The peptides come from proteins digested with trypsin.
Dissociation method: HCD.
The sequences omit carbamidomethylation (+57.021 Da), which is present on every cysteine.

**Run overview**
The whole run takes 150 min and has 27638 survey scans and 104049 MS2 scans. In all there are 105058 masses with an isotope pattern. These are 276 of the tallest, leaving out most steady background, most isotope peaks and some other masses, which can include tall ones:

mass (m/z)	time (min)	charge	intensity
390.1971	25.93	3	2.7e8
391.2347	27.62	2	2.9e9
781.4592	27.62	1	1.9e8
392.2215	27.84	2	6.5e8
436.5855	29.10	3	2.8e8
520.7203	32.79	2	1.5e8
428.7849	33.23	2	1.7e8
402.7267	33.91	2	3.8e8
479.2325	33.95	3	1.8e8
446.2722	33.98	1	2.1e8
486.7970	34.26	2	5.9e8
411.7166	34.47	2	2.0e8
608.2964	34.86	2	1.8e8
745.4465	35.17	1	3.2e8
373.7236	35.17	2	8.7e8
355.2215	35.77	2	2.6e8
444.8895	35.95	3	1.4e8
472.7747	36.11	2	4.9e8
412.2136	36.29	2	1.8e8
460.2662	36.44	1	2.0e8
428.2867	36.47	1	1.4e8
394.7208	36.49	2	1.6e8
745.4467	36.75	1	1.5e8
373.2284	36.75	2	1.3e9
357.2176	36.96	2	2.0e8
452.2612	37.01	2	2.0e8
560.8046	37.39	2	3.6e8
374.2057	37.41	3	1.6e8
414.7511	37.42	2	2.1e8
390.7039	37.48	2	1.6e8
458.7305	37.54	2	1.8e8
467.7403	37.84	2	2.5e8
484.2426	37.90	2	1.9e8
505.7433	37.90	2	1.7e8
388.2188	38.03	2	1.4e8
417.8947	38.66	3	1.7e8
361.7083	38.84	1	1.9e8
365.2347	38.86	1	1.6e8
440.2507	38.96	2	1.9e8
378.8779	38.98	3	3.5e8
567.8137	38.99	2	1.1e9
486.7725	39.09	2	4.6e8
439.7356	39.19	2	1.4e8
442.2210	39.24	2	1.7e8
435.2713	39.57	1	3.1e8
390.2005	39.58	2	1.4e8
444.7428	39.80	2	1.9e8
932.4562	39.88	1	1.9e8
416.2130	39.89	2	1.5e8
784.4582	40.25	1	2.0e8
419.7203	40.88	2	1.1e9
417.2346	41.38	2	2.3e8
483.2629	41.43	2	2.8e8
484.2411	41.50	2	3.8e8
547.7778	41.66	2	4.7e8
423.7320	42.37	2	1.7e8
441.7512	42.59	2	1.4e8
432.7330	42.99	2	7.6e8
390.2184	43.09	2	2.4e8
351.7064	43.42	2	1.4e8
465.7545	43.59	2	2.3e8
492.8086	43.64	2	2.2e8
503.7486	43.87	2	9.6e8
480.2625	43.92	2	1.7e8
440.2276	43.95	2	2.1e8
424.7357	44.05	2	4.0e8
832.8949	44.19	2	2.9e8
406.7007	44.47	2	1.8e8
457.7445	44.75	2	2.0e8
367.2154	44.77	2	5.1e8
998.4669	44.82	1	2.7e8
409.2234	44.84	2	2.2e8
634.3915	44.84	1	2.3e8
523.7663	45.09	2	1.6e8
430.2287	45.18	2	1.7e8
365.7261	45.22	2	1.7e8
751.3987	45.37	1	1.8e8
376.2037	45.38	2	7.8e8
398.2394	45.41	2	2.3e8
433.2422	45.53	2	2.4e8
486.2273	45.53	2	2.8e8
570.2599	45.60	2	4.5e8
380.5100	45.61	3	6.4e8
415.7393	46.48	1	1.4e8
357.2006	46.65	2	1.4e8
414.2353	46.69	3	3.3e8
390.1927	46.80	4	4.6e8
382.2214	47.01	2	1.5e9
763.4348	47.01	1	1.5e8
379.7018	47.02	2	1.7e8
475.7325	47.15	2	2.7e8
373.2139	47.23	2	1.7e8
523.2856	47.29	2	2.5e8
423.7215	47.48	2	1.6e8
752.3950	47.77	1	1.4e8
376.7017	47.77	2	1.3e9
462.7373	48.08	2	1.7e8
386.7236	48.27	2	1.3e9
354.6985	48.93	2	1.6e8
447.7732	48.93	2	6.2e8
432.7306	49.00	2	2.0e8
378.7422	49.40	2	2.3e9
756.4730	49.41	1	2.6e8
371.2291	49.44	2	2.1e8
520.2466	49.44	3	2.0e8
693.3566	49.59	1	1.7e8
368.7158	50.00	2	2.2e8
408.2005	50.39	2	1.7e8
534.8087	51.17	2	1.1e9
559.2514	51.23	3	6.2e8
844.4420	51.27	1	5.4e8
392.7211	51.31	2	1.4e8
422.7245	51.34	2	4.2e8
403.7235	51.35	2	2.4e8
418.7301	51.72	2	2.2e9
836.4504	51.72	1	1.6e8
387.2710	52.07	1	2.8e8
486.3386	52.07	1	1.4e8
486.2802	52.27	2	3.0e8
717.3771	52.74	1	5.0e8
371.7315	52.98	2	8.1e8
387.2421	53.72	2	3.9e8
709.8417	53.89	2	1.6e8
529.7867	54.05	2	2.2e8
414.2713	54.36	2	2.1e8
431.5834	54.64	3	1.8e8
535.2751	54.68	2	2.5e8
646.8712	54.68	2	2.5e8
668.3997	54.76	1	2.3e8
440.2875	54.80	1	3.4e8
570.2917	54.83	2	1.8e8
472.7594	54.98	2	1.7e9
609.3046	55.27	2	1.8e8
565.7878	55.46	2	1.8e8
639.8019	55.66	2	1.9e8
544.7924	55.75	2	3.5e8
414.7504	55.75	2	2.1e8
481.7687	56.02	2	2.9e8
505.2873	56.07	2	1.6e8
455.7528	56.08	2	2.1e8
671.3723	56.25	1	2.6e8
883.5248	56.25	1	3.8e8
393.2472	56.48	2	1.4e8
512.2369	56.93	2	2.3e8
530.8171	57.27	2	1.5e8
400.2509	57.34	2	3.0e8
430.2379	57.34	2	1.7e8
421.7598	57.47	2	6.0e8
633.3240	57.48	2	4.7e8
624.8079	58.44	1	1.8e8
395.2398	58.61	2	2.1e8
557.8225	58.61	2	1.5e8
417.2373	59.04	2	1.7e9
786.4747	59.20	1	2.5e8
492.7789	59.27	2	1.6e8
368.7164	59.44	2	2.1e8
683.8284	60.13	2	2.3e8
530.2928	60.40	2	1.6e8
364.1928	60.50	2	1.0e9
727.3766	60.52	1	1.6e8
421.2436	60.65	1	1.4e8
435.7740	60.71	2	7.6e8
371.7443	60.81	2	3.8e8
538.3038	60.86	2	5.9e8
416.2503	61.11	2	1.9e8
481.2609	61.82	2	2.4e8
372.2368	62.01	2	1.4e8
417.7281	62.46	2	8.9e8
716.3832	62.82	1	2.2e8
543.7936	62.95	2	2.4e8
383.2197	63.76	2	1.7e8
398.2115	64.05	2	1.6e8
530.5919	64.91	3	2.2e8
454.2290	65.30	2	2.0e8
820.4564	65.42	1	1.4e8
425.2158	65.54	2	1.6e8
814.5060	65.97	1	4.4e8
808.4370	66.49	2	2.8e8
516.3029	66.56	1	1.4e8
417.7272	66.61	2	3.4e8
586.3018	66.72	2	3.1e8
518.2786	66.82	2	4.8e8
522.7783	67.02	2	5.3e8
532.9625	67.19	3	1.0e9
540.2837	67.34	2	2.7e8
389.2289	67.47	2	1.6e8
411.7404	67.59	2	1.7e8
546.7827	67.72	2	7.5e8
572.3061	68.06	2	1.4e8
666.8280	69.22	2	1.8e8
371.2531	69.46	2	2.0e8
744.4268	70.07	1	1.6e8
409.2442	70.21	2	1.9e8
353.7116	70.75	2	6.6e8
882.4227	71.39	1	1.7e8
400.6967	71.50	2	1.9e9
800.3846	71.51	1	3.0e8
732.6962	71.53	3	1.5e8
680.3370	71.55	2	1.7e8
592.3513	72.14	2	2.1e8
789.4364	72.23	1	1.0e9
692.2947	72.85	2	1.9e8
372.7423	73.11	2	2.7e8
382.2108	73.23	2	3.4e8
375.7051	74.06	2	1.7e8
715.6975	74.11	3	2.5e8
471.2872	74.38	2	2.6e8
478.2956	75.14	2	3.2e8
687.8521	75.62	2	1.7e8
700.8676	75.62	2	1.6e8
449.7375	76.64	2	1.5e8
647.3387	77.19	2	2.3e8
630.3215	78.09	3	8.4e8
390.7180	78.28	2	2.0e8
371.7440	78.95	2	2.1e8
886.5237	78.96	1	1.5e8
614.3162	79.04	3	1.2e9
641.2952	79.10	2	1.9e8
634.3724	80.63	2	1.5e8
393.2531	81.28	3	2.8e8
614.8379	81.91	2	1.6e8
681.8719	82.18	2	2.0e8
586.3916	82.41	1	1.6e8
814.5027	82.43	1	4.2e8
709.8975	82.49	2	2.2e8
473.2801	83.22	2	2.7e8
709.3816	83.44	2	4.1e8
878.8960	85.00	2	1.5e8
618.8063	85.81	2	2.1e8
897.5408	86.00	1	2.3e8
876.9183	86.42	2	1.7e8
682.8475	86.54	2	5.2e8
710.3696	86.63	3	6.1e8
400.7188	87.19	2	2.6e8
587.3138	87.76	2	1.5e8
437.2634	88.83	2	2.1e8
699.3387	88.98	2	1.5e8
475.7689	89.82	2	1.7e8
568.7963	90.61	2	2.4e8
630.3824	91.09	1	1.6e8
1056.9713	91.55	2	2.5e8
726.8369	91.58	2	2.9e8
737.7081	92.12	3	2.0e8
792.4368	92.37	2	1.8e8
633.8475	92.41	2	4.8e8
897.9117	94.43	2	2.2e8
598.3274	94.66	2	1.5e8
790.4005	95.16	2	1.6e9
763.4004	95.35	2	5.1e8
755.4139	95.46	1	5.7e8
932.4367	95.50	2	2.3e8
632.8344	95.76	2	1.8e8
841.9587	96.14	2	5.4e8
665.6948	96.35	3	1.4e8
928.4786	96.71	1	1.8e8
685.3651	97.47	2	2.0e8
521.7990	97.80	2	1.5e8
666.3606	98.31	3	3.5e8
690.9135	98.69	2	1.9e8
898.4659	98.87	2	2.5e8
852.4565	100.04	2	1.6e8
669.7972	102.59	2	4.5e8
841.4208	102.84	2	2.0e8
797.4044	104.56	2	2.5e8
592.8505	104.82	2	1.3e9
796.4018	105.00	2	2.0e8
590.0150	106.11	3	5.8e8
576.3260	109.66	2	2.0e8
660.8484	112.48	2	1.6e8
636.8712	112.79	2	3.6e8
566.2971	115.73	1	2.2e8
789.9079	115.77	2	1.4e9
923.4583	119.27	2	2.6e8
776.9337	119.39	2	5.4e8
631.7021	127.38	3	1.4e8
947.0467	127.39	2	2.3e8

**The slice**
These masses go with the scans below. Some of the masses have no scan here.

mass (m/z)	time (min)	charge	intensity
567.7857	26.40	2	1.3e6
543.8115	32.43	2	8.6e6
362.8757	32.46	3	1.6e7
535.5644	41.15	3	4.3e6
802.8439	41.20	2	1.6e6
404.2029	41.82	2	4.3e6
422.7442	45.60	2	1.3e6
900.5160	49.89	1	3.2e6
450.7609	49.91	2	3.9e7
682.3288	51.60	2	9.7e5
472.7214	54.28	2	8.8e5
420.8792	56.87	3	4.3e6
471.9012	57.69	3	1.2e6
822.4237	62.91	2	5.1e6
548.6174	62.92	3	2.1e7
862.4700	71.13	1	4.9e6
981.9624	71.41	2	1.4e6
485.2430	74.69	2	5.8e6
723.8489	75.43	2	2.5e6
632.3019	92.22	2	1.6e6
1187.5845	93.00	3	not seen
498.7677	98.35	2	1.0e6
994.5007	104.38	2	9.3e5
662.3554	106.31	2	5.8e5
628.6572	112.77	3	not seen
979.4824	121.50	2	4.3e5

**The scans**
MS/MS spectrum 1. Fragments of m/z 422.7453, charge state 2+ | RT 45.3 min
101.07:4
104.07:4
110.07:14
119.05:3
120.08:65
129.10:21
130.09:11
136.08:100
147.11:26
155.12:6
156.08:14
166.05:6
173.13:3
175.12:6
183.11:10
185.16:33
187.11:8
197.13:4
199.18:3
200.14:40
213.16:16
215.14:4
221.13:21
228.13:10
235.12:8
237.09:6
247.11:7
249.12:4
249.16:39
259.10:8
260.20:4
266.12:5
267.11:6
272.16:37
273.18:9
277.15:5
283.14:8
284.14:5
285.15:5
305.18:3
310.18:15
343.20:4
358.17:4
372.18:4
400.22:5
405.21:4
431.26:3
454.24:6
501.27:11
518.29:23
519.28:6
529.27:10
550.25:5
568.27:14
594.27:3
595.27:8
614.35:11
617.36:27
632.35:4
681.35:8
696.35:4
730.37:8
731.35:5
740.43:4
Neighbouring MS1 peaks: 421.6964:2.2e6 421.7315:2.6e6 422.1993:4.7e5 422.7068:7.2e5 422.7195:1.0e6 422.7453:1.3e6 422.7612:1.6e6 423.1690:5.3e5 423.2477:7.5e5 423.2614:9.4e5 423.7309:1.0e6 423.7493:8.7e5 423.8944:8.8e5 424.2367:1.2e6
Identified fragments:
147.11	y1
260.20	y2
431.26	y4
518.29	y5
617.36	y6
228.13	b2
129.10	y1-H2O
130.09	y1-NH3
501.27	y5-NH3
310.18	b3-NH3
568.27	b6-NH3
681.35	b7-NH3
200.14	a2
259.10	int(SGN)
285.15	int(GNI)
358.17	int(VSGN)
Potential peptides:
1. NLVSGNIK	80%

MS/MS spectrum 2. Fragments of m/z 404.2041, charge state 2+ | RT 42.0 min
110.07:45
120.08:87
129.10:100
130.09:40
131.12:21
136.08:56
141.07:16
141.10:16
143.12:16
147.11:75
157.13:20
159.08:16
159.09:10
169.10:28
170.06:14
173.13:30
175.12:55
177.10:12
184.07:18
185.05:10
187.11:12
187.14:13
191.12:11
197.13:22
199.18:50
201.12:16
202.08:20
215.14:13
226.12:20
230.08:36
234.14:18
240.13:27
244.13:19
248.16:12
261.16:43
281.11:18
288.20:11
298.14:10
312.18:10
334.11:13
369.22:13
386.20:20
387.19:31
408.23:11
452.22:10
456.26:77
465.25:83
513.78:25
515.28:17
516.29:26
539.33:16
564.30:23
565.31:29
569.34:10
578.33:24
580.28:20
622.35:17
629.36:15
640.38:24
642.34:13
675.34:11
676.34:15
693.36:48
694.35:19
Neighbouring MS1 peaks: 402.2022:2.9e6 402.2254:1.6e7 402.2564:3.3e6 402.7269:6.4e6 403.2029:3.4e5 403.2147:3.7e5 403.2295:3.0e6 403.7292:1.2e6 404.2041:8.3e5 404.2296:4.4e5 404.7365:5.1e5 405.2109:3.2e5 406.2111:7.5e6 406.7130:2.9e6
Identified fragments:
147.11	y1
261.16	y2
408.23	y3
465.25	y4
578.33	y5
693.36	y6
230.08	b2
129.10	y1-H2O
130.09	y1-NH3
244.13	y2-NH3
675.34	y6-H2O
676.34	y6-NH3
202.08	a2
120.08	imm. F
Potential peptides:
1. NDIGFNK	99%

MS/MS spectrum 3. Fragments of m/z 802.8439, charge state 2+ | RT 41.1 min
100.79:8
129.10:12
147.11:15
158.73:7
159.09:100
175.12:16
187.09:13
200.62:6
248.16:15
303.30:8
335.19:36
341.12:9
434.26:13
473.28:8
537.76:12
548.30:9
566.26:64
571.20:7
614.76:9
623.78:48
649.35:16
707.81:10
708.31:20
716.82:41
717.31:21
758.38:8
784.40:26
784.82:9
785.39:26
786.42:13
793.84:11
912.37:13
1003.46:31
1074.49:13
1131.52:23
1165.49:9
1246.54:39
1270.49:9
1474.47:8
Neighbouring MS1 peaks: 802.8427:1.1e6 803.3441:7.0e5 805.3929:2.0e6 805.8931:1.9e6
Identified fragments:
147.11	y1
248.16	y2
335.19	y3
434.26	y4
548.30	y5
649.35	y6
786.42	y7
1003.46	y9
1074.49	y10
537.76	y10^2
1131.52	y11
566.26	y11^2
1246.54	y12
623.78	y12^2
716.82	y13^2
1270.49	b12
129.10	y1-H2O
614.76	y12-H2O^2
707.81	y13-H2O^2
708.31	y13-NH3^2
341.12	b3-H2O
793.84	prec-H2O^2
159.09	imm. W
Potential peptides:
1. GDWN(deam)GAGCHTNVSTK	99%

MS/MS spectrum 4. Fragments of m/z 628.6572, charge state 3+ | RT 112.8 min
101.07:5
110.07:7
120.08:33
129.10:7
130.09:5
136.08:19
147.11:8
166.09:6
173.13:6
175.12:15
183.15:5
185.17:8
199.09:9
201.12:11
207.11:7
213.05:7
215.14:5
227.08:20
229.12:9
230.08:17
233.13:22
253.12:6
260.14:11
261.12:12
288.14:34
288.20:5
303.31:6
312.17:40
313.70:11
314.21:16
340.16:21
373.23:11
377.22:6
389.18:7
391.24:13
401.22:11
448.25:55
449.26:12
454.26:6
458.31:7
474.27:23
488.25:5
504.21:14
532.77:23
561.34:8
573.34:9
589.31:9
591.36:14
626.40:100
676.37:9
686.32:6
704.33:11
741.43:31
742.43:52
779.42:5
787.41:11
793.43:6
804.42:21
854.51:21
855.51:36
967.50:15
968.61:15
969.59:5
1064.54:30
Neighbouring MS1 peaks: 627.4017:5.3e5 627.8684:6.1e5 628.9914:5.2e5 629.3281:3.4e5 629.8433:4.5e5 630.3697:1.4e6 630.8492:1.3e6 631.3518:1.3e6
Identified fragments:
147.11	y1
448.25	y4
561.34	y5
676.37	y6
804.42	y7
967.50	y8
1064.54	y9
532.77	y9^2
779.42	y14^2
230.08	b2
129.10	y1-H2O
130.09	y1-NH3
787.41	y7-NH3
213.05	b2-NH3
504.21	b5-NH3
704.33	b7-NH3
389.18	int(PYQ)
488.25	int(VPYQ)
101.07	imm. Q
120.08	imm. F
136.08	imm. Y
Potential peptides:
1. DNPPPVTVPYQDIPGFK	99%

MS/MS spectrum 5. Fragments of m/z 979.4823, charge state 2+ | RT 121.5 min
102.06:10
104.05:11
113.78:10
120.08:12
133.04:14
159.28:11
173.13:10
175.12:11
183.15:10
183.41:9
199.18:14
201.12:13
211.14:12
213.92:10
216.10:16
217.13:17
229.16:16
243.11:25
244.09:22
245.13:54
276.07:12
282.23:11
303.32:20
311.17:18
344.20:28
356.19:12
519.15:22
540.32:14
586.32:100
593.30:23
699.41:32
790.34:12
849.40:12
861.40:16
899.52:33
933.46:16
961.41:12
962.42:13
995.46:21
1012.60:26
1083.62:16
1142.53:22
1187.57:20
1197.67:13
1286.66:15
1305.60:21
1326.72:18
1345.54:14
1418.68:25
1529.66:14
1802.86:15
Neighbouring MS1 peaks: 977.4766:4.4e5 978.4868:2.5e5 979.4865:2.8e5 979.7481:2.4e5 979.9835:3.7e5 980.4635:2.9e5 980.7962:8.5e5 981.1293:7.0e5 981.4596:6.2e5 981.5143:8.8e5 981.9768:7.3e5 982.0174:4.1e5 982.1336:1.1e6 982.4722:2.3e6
Identified fragments:
586.32	y5
699.41	y6
899.52	y8
1012.60	y9
1083.62	y10
1197.67	y11
1326.72	y12
244.09	b2
519.15	b4
216.10	a2
311.17	int(PNV)
102.06	imm. E
133.04	imm. C(cam)
Potential peptides:
1. NECDIENALSLLPNVEK	99%

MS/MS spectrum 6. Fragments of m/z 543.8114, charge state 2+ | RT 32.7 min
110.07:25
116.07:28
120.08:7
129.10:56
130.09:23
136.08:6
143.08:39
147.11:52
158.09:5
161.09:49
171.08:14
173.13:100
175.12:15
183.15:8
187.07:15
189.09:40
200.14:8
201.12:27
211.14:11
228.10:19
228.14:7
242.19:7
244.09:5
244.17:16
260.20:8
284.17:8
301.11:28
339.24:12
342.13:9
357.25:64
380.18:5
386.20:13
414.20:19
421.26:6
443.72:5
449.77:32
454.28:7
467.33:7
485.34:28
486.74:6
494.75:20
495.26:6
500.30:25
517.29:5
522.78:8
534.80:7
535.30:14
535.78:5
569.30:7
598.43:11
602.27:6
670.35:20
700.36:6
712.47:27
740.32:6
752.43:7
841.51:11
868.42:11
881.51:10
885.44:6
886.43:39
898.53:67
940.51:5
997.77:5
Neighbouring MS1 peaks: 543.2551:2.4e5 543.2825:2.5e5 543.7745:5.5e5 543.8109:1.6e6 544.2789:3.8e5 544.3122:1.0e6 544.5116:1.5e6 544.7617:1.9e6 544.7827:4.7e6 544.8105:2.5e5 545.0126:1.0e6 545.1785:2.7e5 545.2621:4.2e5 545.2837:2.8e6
Identified fragments:
147.11	y1
260.20	y2
357.25	y3
485.34	y4
598.43	y5
712.47	y6
841.51	y7
421.26	y7^2
898.53	y8
449.77	y8^2
500.30	y9^2
189.09	b2
602.27	b6
940.51	b9
129.10	y1-H2O
130.09	y1-NH3
242.19	y2-H2O
339.24	y3-H2O
467.33	y4-H2O
881.51	y8-NH3
171.08	b2-H2O
228.10	b3-H2O
161.09	a2
534.80	prec-H2O^2
535.30	prec-NH3^2
183.15	int(PL-CO)
187.07	int(GE)
200.14	int(NI-CO)
211.14	int(PL)
228.14	int(NI)
244.09	int(EN)
301.11	int(GEN)
Potential peptides:
1. STGENIKPLK	99%

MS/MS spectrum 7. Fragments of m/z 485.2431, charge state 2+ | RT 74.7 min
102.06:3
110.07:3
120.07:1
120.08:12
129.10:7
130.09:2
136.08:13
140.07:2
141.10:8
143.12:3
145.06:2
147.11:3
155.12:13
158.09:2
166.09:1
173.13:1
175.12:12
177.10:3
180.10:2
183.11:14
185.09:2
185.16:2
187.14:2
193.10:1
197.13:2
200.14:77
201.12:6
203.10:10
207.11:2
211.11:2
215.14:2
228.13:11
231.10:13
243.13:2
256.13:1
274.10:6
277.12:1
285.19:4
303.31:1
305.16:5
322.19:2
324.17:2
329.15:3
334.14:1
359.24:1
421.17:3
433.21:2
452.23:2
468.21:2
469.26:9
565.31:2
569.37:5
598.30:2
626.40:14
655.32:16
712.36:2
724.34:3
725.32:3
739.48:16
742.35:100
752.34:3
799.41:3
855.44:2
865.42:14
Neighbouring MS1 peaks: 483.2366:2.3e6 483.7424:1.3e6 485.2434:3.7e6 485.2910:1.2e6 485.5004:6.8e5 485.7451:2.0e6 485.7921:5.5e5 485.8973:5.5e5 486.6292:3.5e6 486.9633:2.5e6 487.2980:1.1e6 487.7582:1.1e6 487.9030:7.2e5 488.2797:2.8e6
Identified fragments:
175.12	y1
322.19	y2
469.26	y3
598.30	y4
655.32	y5
742.35	y6
855.44	y7
228.13	b2
158.09	y1-NH3
305.16	y2-NH3
452.23	y3-NH3
724.34	y6-H2O
725.32	y6-NH3
211.11	b2-NH3
200.14	a2
145.06	int(SG)
173.13	int(IS-CO)
183.11	int(IS-H2O)
201.12	int(IS)
274.10	int(SGE)
277.12	int(EF)
334.14	int(GEF)
421.17	int(SGEF)
102.06	imm. E
120.08	imm. F
Potential peptides:
1. NISGEFFR	99%

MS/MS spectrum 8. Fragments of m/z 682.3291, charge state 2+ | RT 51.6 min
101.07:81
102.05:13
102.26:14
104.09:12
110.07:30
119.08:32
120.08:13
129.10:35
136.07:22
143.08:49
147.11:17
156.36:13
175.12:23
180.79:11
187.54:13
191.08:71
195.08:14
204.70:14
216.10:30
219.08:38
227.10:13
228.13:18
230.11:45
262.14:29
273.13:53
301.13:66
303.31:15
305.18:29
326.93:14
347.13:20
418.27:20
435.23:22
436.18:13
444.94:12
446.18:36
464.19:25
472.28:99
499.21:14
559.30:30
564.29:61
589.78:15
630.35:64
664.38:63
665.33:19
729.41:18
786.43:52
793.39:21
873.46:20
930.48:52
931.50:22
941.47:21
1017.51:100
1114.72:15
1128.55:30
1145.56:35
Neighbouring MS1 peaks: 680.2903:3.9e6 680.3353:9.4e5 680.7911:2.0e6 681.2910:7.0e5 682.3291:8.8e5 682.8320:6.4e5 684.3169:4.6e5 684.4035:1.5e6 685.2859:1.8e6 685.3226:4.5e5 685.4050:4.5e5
Identified fragments:
147.11	y1
262.14	y2
472.28	y4
559.30	y5
630.35	y6
729.41	y7
786.43	y8
873.46	y9
930.48	y10
1017.51	y11
1145.56	y12
219.08	b2
347.13	b3
129.10	y1-H2O
1128.55	y12-NH3
564.29	y12-H2O^2
191.08	a2
216.10	int(QS)
228.13	int(GVA)
101.07	imm. Q
Potential peptides:
1. SMQSGSGVASPIDK	99%

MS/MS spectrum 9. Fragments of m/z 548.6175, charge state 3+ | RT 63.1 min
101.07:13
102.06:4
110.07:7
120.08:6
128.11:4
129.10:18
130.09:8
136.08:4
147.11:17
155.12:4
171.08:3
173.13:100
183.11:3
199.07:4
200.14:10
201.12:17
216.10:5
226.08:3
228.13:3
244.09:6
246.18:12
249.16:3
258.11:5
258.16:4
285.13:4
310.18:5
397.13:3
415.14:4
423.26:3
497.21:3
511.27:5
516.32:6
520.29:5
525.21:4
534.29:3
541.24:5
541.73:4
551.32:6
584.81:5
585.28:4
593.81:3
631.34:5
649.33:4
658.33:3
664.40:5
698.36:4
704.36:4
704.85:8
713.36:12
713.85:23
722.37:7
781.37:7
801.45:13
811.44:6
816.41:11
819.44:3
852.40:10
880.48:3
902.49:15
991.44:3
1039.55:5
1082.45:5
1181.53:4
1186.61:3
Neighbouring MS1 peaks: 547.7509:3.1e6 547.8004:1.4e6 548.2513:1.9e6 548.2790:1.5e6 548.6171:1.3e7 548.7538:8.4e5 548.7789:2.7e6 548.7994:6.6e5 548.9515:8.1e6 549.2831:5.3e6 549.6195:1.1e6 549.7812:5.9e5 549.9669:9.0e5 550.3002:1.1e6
Identified fragments:
147.11	y1
246.18	y2
173.13	y3^2
516.32	y5
631.34	y6
801.45	y8
902.49	y9
1039.55	y10
1186.61	y11
593.81	y11^2
658.33	y12^2
722.37	y13^2
201.12	b2
129.10	y1-H2O
130.09	y1-NH3
511.27	y10-H2O^2
584.81	y11-H2O^2
649.33	y12-H2O^2
713.36	y13-H2O^2
713.85	y13-NH3^2
183.11	b2-H2O
200.14	int(VQ-CO)
228.13	int(VQ)
258.11	int(QE)
285.13	int(FH)
101.07	imm. Q
102.06	imm. E
110.07	imm. H
120.08	imm. F
Potential peptides:
1. TVQEFHTGIDNGVVK	99%

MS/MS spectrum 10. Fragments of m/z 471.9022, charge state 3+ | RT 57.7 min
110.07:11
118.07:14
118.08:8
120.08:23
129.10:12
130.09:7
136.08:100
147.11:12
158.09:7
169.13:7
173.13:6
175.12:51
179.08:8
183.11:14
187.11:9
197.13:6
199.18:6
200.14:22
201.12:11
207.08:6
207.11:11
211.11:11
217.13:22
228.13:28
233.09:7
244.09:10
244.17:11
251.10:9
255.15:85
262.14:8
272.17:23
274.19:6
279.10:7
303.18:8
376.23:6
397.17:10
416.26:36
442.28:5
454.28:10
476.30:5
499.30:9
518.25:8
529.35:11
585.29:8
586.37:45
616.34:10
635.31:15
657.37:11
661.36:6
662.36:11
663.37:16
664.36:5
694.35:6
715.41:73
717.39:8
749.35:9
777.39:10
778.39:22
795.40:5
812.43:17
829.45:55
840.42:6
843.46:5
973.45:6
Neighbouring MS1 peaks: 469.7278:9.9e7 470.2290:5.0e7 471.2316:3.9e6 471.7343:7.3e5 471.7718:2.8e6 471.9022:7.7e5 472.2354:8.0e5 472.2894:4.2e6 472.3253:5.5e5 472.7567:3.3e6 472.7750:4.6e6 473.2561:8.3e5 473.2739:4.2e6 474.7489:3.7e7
Identified fragments:
175.12	y1
635.31	y5
749.35	y6
973.45	y8
585.29	y10^2
158.09	y1-NH3
217.13	a2
110.07	imm. H
120.08	imm. F
Potential peptides:
1. PFPVSHNPSFER	75%

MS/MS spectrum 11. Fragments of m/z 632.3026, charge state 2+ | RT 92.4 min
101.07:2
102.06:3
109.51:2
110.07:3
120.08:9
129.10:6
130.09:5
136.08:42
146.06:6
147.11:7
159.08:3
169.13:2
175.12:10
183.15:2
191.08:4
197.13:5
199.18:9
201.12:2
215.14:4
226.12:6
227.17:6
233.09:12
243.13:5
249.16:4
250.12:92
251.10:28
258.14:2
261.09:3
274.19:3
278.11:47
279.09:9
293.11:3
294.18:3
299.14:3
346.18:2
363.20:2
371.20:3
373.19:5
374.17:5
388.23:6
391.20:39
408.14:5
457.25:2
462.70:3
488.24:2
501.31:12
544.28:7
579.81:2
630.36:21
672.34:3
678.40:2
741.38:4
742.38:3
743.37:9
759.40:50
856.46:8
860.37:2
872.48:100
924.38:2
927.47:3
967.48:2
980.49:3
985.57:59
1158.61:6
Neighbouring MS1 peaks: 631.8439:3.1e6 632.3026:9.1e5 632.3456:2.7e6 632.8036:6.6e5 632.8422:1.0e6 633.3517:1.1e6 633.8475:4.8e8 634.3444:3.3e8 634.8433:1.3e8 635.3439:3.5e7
Identified fragments:
147.11	y1
294.18	y2
457.25	y3
544.28	y4
672.34	y5
743.37	y6
856.46	y7
408.14	b3
129.10	y1-H2O
130.09	y1-NH3
261.09	b2-H2O
251.10	a2
101.07	imm. Q
102.06	imm. E
120.08	imm. F
136.08	imm. Y
Potential peptides:
1. DYELAQSYFK	99%

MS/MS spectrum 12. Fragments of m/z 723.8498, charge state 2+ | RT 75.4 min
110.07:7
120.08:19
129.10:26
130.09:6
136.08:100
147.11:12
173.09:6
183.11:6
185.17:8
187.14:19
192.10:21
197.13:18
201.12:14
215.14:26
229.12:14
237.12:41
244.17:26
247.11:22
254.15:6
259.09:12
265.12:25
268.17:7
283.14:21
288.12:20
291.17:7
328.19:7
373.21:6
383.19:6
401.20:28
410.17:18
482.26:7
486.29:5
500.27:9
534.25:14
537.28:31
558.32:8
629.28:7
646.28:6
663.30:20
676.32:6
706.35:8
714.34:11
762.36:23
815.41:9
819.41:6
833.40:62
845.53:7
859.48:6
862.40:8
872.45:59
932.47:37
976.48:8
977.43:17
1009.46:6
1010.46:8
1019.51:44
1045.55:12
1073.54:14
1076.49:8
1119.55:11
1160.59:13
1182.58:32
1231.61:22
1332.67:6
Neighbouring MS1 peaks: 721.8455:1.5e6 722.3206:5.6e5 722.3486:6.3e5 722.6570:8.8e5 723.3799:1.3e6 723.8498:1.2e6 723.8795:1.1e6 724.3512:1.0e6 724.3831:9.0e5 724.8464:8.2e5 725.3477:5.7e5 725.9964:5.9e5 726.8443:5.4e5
Identified fragments:
147.11	y1
244.17	y2
558.32	y5
872.45	y8
1019.51	y9
1182.58	y10
265.12	b2
129.10	y1-H2O
130.09	y1-NH3
247.11	b2-H2O
410.17	b3-H2O
237.12	a2
120.08	imm. F
136.08	imm. Y
Potential peptides:
1. YTYFGEQSNLPK	99%

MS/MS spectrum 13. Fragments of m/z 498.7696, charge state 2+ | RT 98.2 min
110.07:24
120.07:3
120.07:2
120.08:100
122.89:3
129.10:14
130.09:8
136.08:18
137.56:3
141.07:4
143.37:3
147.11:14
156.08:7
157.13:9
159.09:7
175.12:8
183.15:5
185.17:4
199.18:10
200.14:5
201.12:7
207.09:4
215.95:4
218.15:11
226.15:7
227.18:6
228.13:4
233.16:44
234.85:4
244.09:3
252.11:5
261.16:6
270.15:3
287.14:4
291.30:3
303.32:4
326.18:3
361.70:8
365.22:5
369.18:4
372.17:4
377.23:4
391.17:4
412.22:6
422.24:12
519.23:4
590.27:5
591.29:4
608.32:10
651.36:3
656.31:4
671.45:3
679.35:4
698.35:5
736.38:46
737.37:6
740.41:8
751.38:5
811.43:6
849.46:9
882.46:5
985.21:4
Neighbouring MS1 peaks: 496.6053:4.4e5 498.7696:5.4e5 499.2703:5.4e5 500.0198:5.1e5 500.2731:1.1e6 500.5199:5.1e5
Identified fragments:
147.11	y1
218.15	y2
365.22	y3
422.24	y4
608.32	y5
679.35	y6
736.38	y7
849.46	y8
261.16	b2
129.10	y1-H2O
130.09	y1-NH3
200.14	y2-H2O
201.12	y2-NH3
591.29	y5-NH3
233.16	a2
372.17	int(GAWG)
391.17	int(WGF)
120.08	imm. F
159.09	imm. W
Potential peptides:
1. FLGAWGFAK	99%

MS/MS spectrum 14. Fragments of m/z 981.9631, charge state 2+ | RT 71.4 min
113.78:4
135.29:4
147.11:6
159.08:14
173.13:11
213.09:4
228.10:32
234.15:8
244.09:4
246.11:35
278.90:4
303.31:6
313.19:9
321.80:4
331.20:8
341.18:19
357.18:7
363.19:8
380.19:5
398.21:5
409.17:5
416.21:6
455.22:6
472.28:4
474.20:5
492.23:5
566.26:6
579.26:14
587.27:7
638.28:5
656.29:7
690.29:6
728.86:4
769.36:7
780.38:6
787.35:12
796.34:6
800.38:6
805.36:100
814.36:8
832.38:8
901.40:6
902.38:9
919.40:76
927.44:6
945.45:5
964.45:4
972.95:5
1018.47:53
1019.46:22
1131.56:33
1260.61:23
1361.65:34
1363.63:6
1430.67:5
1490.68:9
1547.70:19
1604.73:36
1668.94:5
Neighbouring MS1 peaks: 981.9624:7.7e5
Identified fragments:
147.11	y1
234.15	y2
363.19	y3
492.23	y4
579.26	y5
805.36	y7
919.40	y8
1018.47	y9
1131.56	y10
1260.61	y11
1361.65	y12
1490.68	y13
1547.70	y14
1604.73	y15
159.08	b2
246.11	b3
416.21	b5
832.38	b9
945.45	b10
690.29	y6-H2O
787.35	y7-H2O
901.40	y8-H2O
902.38	y8-NH3
228.10	b3-H2O
341.18	b4-H2O
398.21	b5-H2O
455.22	b6-H2O
814.36	b9-H2O
927.44	b10-H2O
972.95	prec-H2O^2
244.09	int(GGE)
357.18	int(IGGE)
Potential peptides:
1. SASIGGETEIVNPESEESK	99%

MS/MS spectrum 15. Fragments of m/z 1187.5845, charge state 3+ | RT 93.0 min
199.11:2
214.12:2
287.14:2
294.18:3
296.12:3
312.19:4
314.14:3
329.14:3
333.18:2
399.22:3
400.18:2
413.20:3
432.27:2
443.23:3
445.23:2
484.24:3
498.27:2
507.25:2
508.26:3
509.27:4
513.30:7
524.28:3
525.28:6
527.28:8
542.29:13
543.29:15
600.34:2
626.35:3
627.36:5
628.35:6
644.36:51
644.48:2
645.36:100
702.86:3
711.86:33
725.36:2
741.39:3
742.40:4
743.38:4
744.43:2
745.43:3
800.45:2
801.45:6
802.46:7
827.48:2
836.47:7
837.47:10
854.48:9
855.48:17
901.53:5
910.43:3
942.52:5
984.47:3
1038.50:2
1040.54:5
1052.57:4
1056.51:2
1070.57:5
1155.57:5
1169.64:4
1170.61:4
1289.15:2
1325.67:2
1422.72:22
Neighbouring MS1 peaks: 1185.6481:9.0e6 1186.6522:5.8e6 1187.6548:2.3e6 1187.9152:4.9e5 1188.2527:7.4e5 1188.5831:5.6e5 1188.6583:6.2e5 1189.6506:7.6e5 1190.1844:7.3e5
Identified fragments:
513.30	y5
600.34	y6
1040.54	y10
1325.67	y13
1422.72	y14
711.86	y14^2
1289.15	y25^2
214.12	b2
329.14	b3
400.18	b4
984.47	b10
399.22	y4-NH3
702.86	y14-H2O^2
Potential peptides:
1. NVDAPVTADTPPAQTFTPSEVPPSTPQQSSPPTAK	90%

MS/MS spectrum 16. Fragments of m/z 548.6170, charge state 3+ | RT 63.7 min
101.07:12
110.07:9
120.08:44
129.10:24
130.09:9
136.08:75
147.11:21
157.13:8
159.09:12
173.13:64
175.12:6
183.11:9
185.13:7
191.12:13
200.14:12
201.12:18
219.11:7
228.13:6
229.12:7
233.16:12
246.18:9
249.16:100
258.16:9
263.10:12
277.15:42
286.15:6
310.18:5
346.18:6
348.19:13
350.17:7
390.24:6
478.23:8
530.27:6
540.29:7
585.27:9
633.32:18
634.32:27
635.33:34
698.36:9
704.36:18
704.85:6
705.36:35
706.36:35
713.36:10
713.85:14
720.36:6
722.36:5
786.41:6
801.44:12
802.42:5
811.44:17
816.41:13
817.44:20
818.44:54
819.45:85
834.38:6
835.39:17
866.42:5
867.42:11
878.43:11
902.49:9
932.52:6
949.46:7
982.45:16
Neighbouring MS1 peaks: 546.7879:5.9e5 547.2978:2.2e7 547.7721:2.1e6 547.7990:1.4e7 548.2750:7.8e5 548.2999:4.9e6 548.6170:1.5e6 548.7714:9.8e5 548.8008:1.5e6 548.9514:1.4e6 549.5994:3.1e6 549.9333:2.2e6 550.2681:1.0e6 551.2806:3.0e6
Same precursor as scan 9. Recurring here: that scan's b2, y1, y2, y3^2, y8, y9 and y13^2.
Identified fragments:
147.11	y1
246.18	y2
173.13	y3^2
801.44	y8
902.49	y9
722.36	y13^2
201.12	b2
129.10	y1-H2O
130.09	y1-NH3
713.36	y13-H2O^2
713.85	y13-NH3^2
183.11	b2-H2O
101.07	imm. Q
110.07	imm. H
120.08	imm. F
Potential peptides:
1. TVQEFHTGIDNGVVK	85%

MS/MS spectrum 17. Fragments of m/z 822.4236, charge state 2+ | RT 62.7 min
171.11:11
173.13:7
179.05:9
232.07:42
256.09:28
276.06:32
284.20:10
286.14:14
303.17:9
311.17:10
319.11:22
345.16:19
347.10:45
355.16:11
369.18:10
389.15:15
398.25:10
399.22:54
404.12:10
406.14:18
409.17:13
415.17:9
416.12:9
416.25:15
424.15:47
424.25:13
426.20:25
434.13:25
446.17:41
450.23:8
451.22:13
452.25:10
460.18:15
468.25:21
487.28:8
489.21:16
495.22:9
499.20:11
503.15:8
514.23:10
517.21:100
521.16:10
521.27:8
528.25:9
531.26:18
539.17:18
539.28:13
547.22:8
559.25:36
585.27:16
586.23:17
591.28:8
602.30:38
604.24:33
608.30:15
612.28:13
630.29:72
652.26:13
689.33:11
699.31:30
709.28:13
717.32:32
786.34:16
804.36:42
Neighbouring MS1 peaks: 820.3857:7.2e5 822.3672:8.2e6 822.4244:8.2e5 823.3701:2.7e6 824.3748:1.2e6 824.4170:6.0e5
Identified fragments:
311.17	b3-H2O
173.13	a2
Potential peptides:
1. TVQEFHTGIDNGVVK	55%
2. EQSTRKENIQTGPR	5%

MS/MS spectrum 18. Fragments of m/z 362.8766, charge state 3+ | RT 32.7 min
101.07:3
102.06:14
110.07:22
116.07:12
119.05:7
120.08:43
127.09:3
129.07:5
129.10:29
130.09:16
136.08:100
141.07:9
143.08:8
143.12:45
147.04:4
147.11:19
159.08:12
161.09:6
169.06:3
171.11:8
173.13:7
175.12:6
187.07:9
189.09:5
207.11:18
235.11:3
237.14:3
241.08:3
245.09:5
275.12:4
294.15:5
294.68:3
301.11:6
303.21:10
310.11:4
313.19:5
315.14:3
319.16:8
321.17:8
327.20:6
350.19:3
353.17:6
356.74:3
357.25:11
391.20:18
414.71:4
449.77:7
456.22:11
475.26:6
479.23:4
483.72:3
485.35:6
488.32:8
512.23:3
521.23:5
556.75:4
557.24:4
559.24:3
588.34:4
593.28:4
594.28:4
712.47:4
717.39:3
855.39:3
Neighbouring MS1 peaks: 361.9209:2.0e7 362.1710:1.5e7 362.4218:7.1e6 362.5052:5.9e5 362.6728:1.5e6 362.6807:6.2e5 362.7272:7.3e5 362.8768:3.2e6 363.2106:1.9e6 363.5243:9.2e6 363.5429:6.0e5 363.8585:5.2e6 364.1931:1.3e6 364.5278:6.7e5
The same neutral mass as scan 6, in a different charge state and at about the same time. The peaks in common include that scan's b2, y1, y3, y4, y6 and y8^2.
Identified fragments:
147.11	y1
357.25	y3
485.35	y4
712.47	y6
356.74	y6^2
449.77	y8^2
189.09	b2
129.10	y1-H2O
130.09	y1-NH3
161.09	a2
102.06	imm. E
Potential peptides:
1. STGENIKPLK	90%

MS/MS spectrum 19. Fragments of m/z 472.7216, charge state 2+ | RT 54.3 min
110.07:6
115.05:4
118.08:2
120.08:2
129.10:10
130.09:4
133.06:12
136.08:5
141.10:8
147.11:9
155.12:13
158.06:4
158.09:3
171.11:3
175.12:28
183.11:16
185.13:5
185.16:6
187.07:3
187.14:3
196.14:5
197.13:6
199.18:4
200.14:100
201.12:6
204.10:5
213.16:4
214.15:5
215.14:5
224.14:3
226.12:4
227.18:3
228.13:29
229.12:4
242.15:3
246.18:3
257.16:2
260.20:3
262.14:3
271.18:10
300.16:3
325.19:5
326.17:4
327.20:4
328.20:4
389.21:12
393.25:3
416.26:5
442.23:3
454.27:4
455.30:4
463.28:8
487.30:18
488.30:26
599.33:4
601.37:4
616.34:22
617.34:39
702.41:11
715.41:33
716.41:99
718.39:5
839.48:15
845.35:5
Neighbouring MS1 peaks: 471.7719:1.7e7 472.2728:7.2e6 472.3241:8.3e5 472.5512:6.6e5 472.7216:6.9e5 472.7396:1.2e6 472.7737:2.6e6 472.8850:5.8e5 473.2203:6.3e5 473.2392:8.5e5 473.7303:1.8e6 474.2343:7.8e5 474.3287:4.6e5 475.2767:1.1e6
Identified fragments:
147.11	y1
262.14	y2
845.35	y7
130.09	y1-NH3
129.10	a2
120.08	imm. F
136.08	imm. Y
Potential peptides:
1. VGTYDFDK	35%

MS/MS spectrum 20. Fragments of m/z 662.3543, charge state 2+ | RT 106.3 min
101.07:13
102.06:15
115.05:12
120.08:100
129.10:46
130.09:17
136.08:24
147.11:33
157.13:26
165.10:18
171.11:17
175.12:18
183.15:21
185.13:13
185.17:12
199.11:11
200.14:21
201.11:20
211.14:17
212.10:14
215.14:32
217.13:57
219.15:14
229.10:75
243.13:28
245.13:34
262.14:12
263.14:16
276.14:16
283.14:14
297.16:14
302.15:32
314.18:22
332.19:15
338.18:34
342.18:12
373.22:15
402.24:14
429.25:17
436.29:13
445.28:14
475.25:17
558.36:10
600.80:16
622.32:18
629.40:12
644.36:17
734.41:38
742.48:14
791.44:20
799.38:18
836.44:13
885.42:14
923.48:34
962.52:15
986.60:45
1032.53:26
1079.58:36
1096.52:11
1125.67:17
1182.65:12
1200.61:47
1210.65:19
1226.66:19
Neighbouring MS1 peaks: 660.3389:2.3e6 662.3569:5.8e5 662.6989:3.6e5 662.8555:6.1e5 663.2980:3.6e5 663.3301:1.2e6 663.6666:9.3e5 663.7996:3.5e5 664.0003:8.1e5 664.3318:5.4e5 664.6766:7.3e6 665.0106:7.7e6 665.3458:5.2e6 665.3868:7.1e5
Identified fragments:
147.11	y1
262.14	y2
475.25	y5
622.32	y6
836.44	y8
923.48	y9
1079.58	y11
1226.66	y12
245.13	b2
302.15	b3
129.10	y1-H2O
130.09	y1-NH3
217.13	a2
120.08	imm. F
Potential peptides:
1. PFGVSTIFGGVDK	99%

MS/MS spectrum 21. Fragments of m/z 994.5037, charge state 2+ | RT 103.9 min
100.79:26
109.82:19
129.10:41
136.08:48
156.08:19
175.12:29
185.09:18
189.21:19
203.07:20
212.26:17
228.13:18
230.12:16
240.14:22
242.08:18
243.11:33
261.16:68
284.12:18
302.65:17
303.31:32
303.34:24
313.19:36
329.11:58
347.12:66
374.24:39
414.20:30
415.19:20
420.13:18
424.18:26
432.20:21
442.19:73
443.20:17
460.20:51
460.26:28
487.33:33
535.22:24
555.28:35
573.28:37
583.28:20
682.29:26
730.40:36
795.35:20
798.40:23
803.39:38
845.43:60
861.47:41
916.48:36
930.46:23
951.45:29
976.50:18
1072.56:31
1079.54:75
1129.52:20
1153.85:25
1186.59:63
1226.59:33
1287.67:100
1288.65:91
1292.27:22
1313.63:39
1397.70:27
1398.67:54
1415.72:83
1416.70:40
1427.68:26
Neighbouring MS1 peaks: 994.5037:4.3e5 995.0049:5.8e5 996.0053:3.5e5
Identified fragments:
261.16	y2
374.24	y3
487.33	y4
730.40	y6
845.43	y7
1072.56	y9
1186.59	y10
1287.67	y11
1415.72	y12
203.07	b2
347.12	b4
460.20	b5
573.28	b6
129.10	y1-H2O
1397.70	y12-H2O
1398.67	y12-NH3
242.08	b3-H2O
329.11	b4-H2O
442.19	b5-H2O
555.28	b6-H2O
228.13	int(NI)
Potential peptides:
1. DSGSLLQTNNIDNELLNK	99%

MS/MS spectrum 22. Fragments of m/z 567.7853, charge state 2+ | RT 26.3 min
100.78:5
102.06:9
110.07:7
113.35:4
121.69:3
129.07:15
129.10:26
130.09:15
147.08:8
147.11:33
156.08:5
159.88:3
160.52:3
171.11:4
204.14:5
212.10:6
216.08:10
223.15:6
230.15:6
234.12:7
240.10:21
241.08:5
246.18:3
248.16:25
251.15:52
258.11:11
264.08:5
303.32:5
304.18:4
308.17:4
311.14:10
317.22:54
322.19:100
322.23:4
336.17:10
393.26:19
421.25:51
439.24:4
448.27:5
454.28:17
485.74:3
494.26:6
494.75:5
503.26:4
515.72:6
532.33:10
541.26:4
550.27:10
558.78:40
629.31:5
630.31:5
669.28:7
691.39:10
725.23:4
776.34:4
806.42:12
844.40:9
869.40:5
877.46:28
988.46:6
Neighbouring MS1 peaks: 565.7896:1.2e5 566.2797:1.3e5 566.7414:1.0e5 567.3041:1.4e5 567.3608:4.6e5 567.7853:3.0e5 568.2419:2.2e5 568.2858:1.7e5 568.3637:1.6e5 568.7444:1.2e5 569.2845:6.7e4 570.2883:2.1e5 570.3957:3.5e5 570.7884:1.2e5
Identified fragments:
147.11	y1
248.16	y2
448.27	y4
691.39	y6
806.42	y7
877.46	y8
439.24	y8^2
503.26	y9^2
258.11	b2
988.46	b9
129.10	y1-H2O
130.09	y1-NH3
230.15	y2-H2O
494.26	y9-H2O^2
494.75	y9-NH3^2
240.10	b2-H2O
241.08	b2-NH3
311.14	b3-H2O
669.28	b6-H2O
869.40	b8-H2O
102.06	a1
558.78	prec-H2O^2
Potential peptides:
1. EQADKDTVTK	99%

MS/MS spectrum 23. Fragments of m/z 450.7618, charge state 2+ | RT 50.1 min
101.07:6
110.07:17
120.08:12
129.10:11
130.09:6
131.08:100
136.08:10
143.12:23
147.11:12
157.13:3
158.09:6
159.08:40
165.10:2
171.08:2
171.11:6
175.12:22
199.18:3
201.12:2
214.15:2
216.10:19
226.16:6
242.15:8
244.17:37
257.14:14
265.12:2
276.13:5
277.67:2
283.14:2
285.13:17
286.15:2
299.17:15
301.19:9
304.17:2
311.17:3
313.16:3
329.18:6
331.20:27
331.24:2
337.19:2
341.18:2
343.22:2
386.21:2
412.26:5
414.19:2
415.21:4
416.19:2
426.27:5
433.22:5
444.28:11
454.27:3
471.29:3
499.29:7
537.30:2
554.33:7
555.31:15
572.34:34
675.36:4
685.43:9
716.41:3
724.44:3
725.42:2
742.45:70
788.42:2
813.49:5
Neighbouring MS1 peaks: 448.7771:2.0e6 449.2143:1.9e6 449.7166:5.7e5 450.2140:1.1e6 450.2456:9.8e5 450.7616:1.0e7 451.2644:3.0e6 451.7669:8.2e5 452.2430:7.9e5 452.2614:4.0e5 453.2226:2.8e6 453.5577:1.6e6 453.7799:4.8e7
Identified fragments:
147.11	y1
244.17	y2
331.20	y3
444.28	y4
572.34	y5
685.43	y6
343.22	y6^2
742.45	y7
813.49	y8
159.08	b2
216.10	b3
329.18	b4
129.10	y1-H2O
130.09	y1-NH3
226.16	y2-H2O
426.27	y4-H2O
554.33	y5-H2O
555.31	y5-NH3
277.67	y5-H2O^2
724.44	y7-H2O
725.42	y7-NH3
311.17	b4-H2O
131.08	a2
301.19	a4
143.12	int(GI-CO)
171.11	int(GI)
201.12	int(LS)
214.15	int(IQ-CO)
242.15	int(IQ)
299.17	int(GIQ)
412.26	int(GIQL)
101.07	imm. Q
Potential peptides:
1. SAGIQLSPK	99%

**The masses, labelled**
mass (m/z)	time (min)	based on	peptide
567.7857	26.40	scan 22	EQADKDTVTK
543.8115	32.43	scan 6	STGENIKPLK
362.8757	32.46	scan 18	STGENIKPLK
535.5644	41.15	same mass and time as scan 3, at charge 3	GDWN(deam)GAGCHTNVSTK
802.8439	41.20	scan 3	GDWN(deam)GAGCHTNVSTK
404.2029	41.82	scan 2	NDIGFNK
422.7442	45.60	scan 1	NLVSGNIK (uncertain)
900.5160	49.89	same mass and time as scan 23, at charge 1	SAGIQLSPK
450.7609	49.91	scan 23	SAGIQLSPK
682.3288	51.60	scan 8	SMQSGSGVASPIDK
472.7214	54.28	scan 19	VGTYDFDK (only a guess)
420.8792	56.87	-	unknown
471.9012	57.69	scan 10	PFPVSHNPSFER (uncertain)
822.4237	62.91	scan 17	TVQEFHTGIDNGVVK (uncertain)
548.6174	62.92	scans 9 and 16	TVQEFHTGIDNGVVK
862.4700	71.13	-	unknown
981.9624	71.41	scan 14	SASIGGETEIVNPESEESK
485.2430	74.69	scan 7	NISGEFFR
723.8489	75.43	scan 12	YTYFGEQSNLPK
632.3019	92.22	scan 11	DYELAQSYFK
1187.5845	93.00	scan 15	NVDAPVTADTPPAQTFTPSEVPPSTPQQSSPPTAK
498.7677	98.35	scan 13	FLGAWGFAK
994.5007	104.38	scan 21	DSGSLLQTNNIDNELLNK
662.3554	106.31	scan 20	PFGVSTIFGGVDK
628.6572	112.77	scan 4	DNPPPVTVPYQDIPGFK
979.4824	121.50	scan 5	NECDIENALSLLPNVEK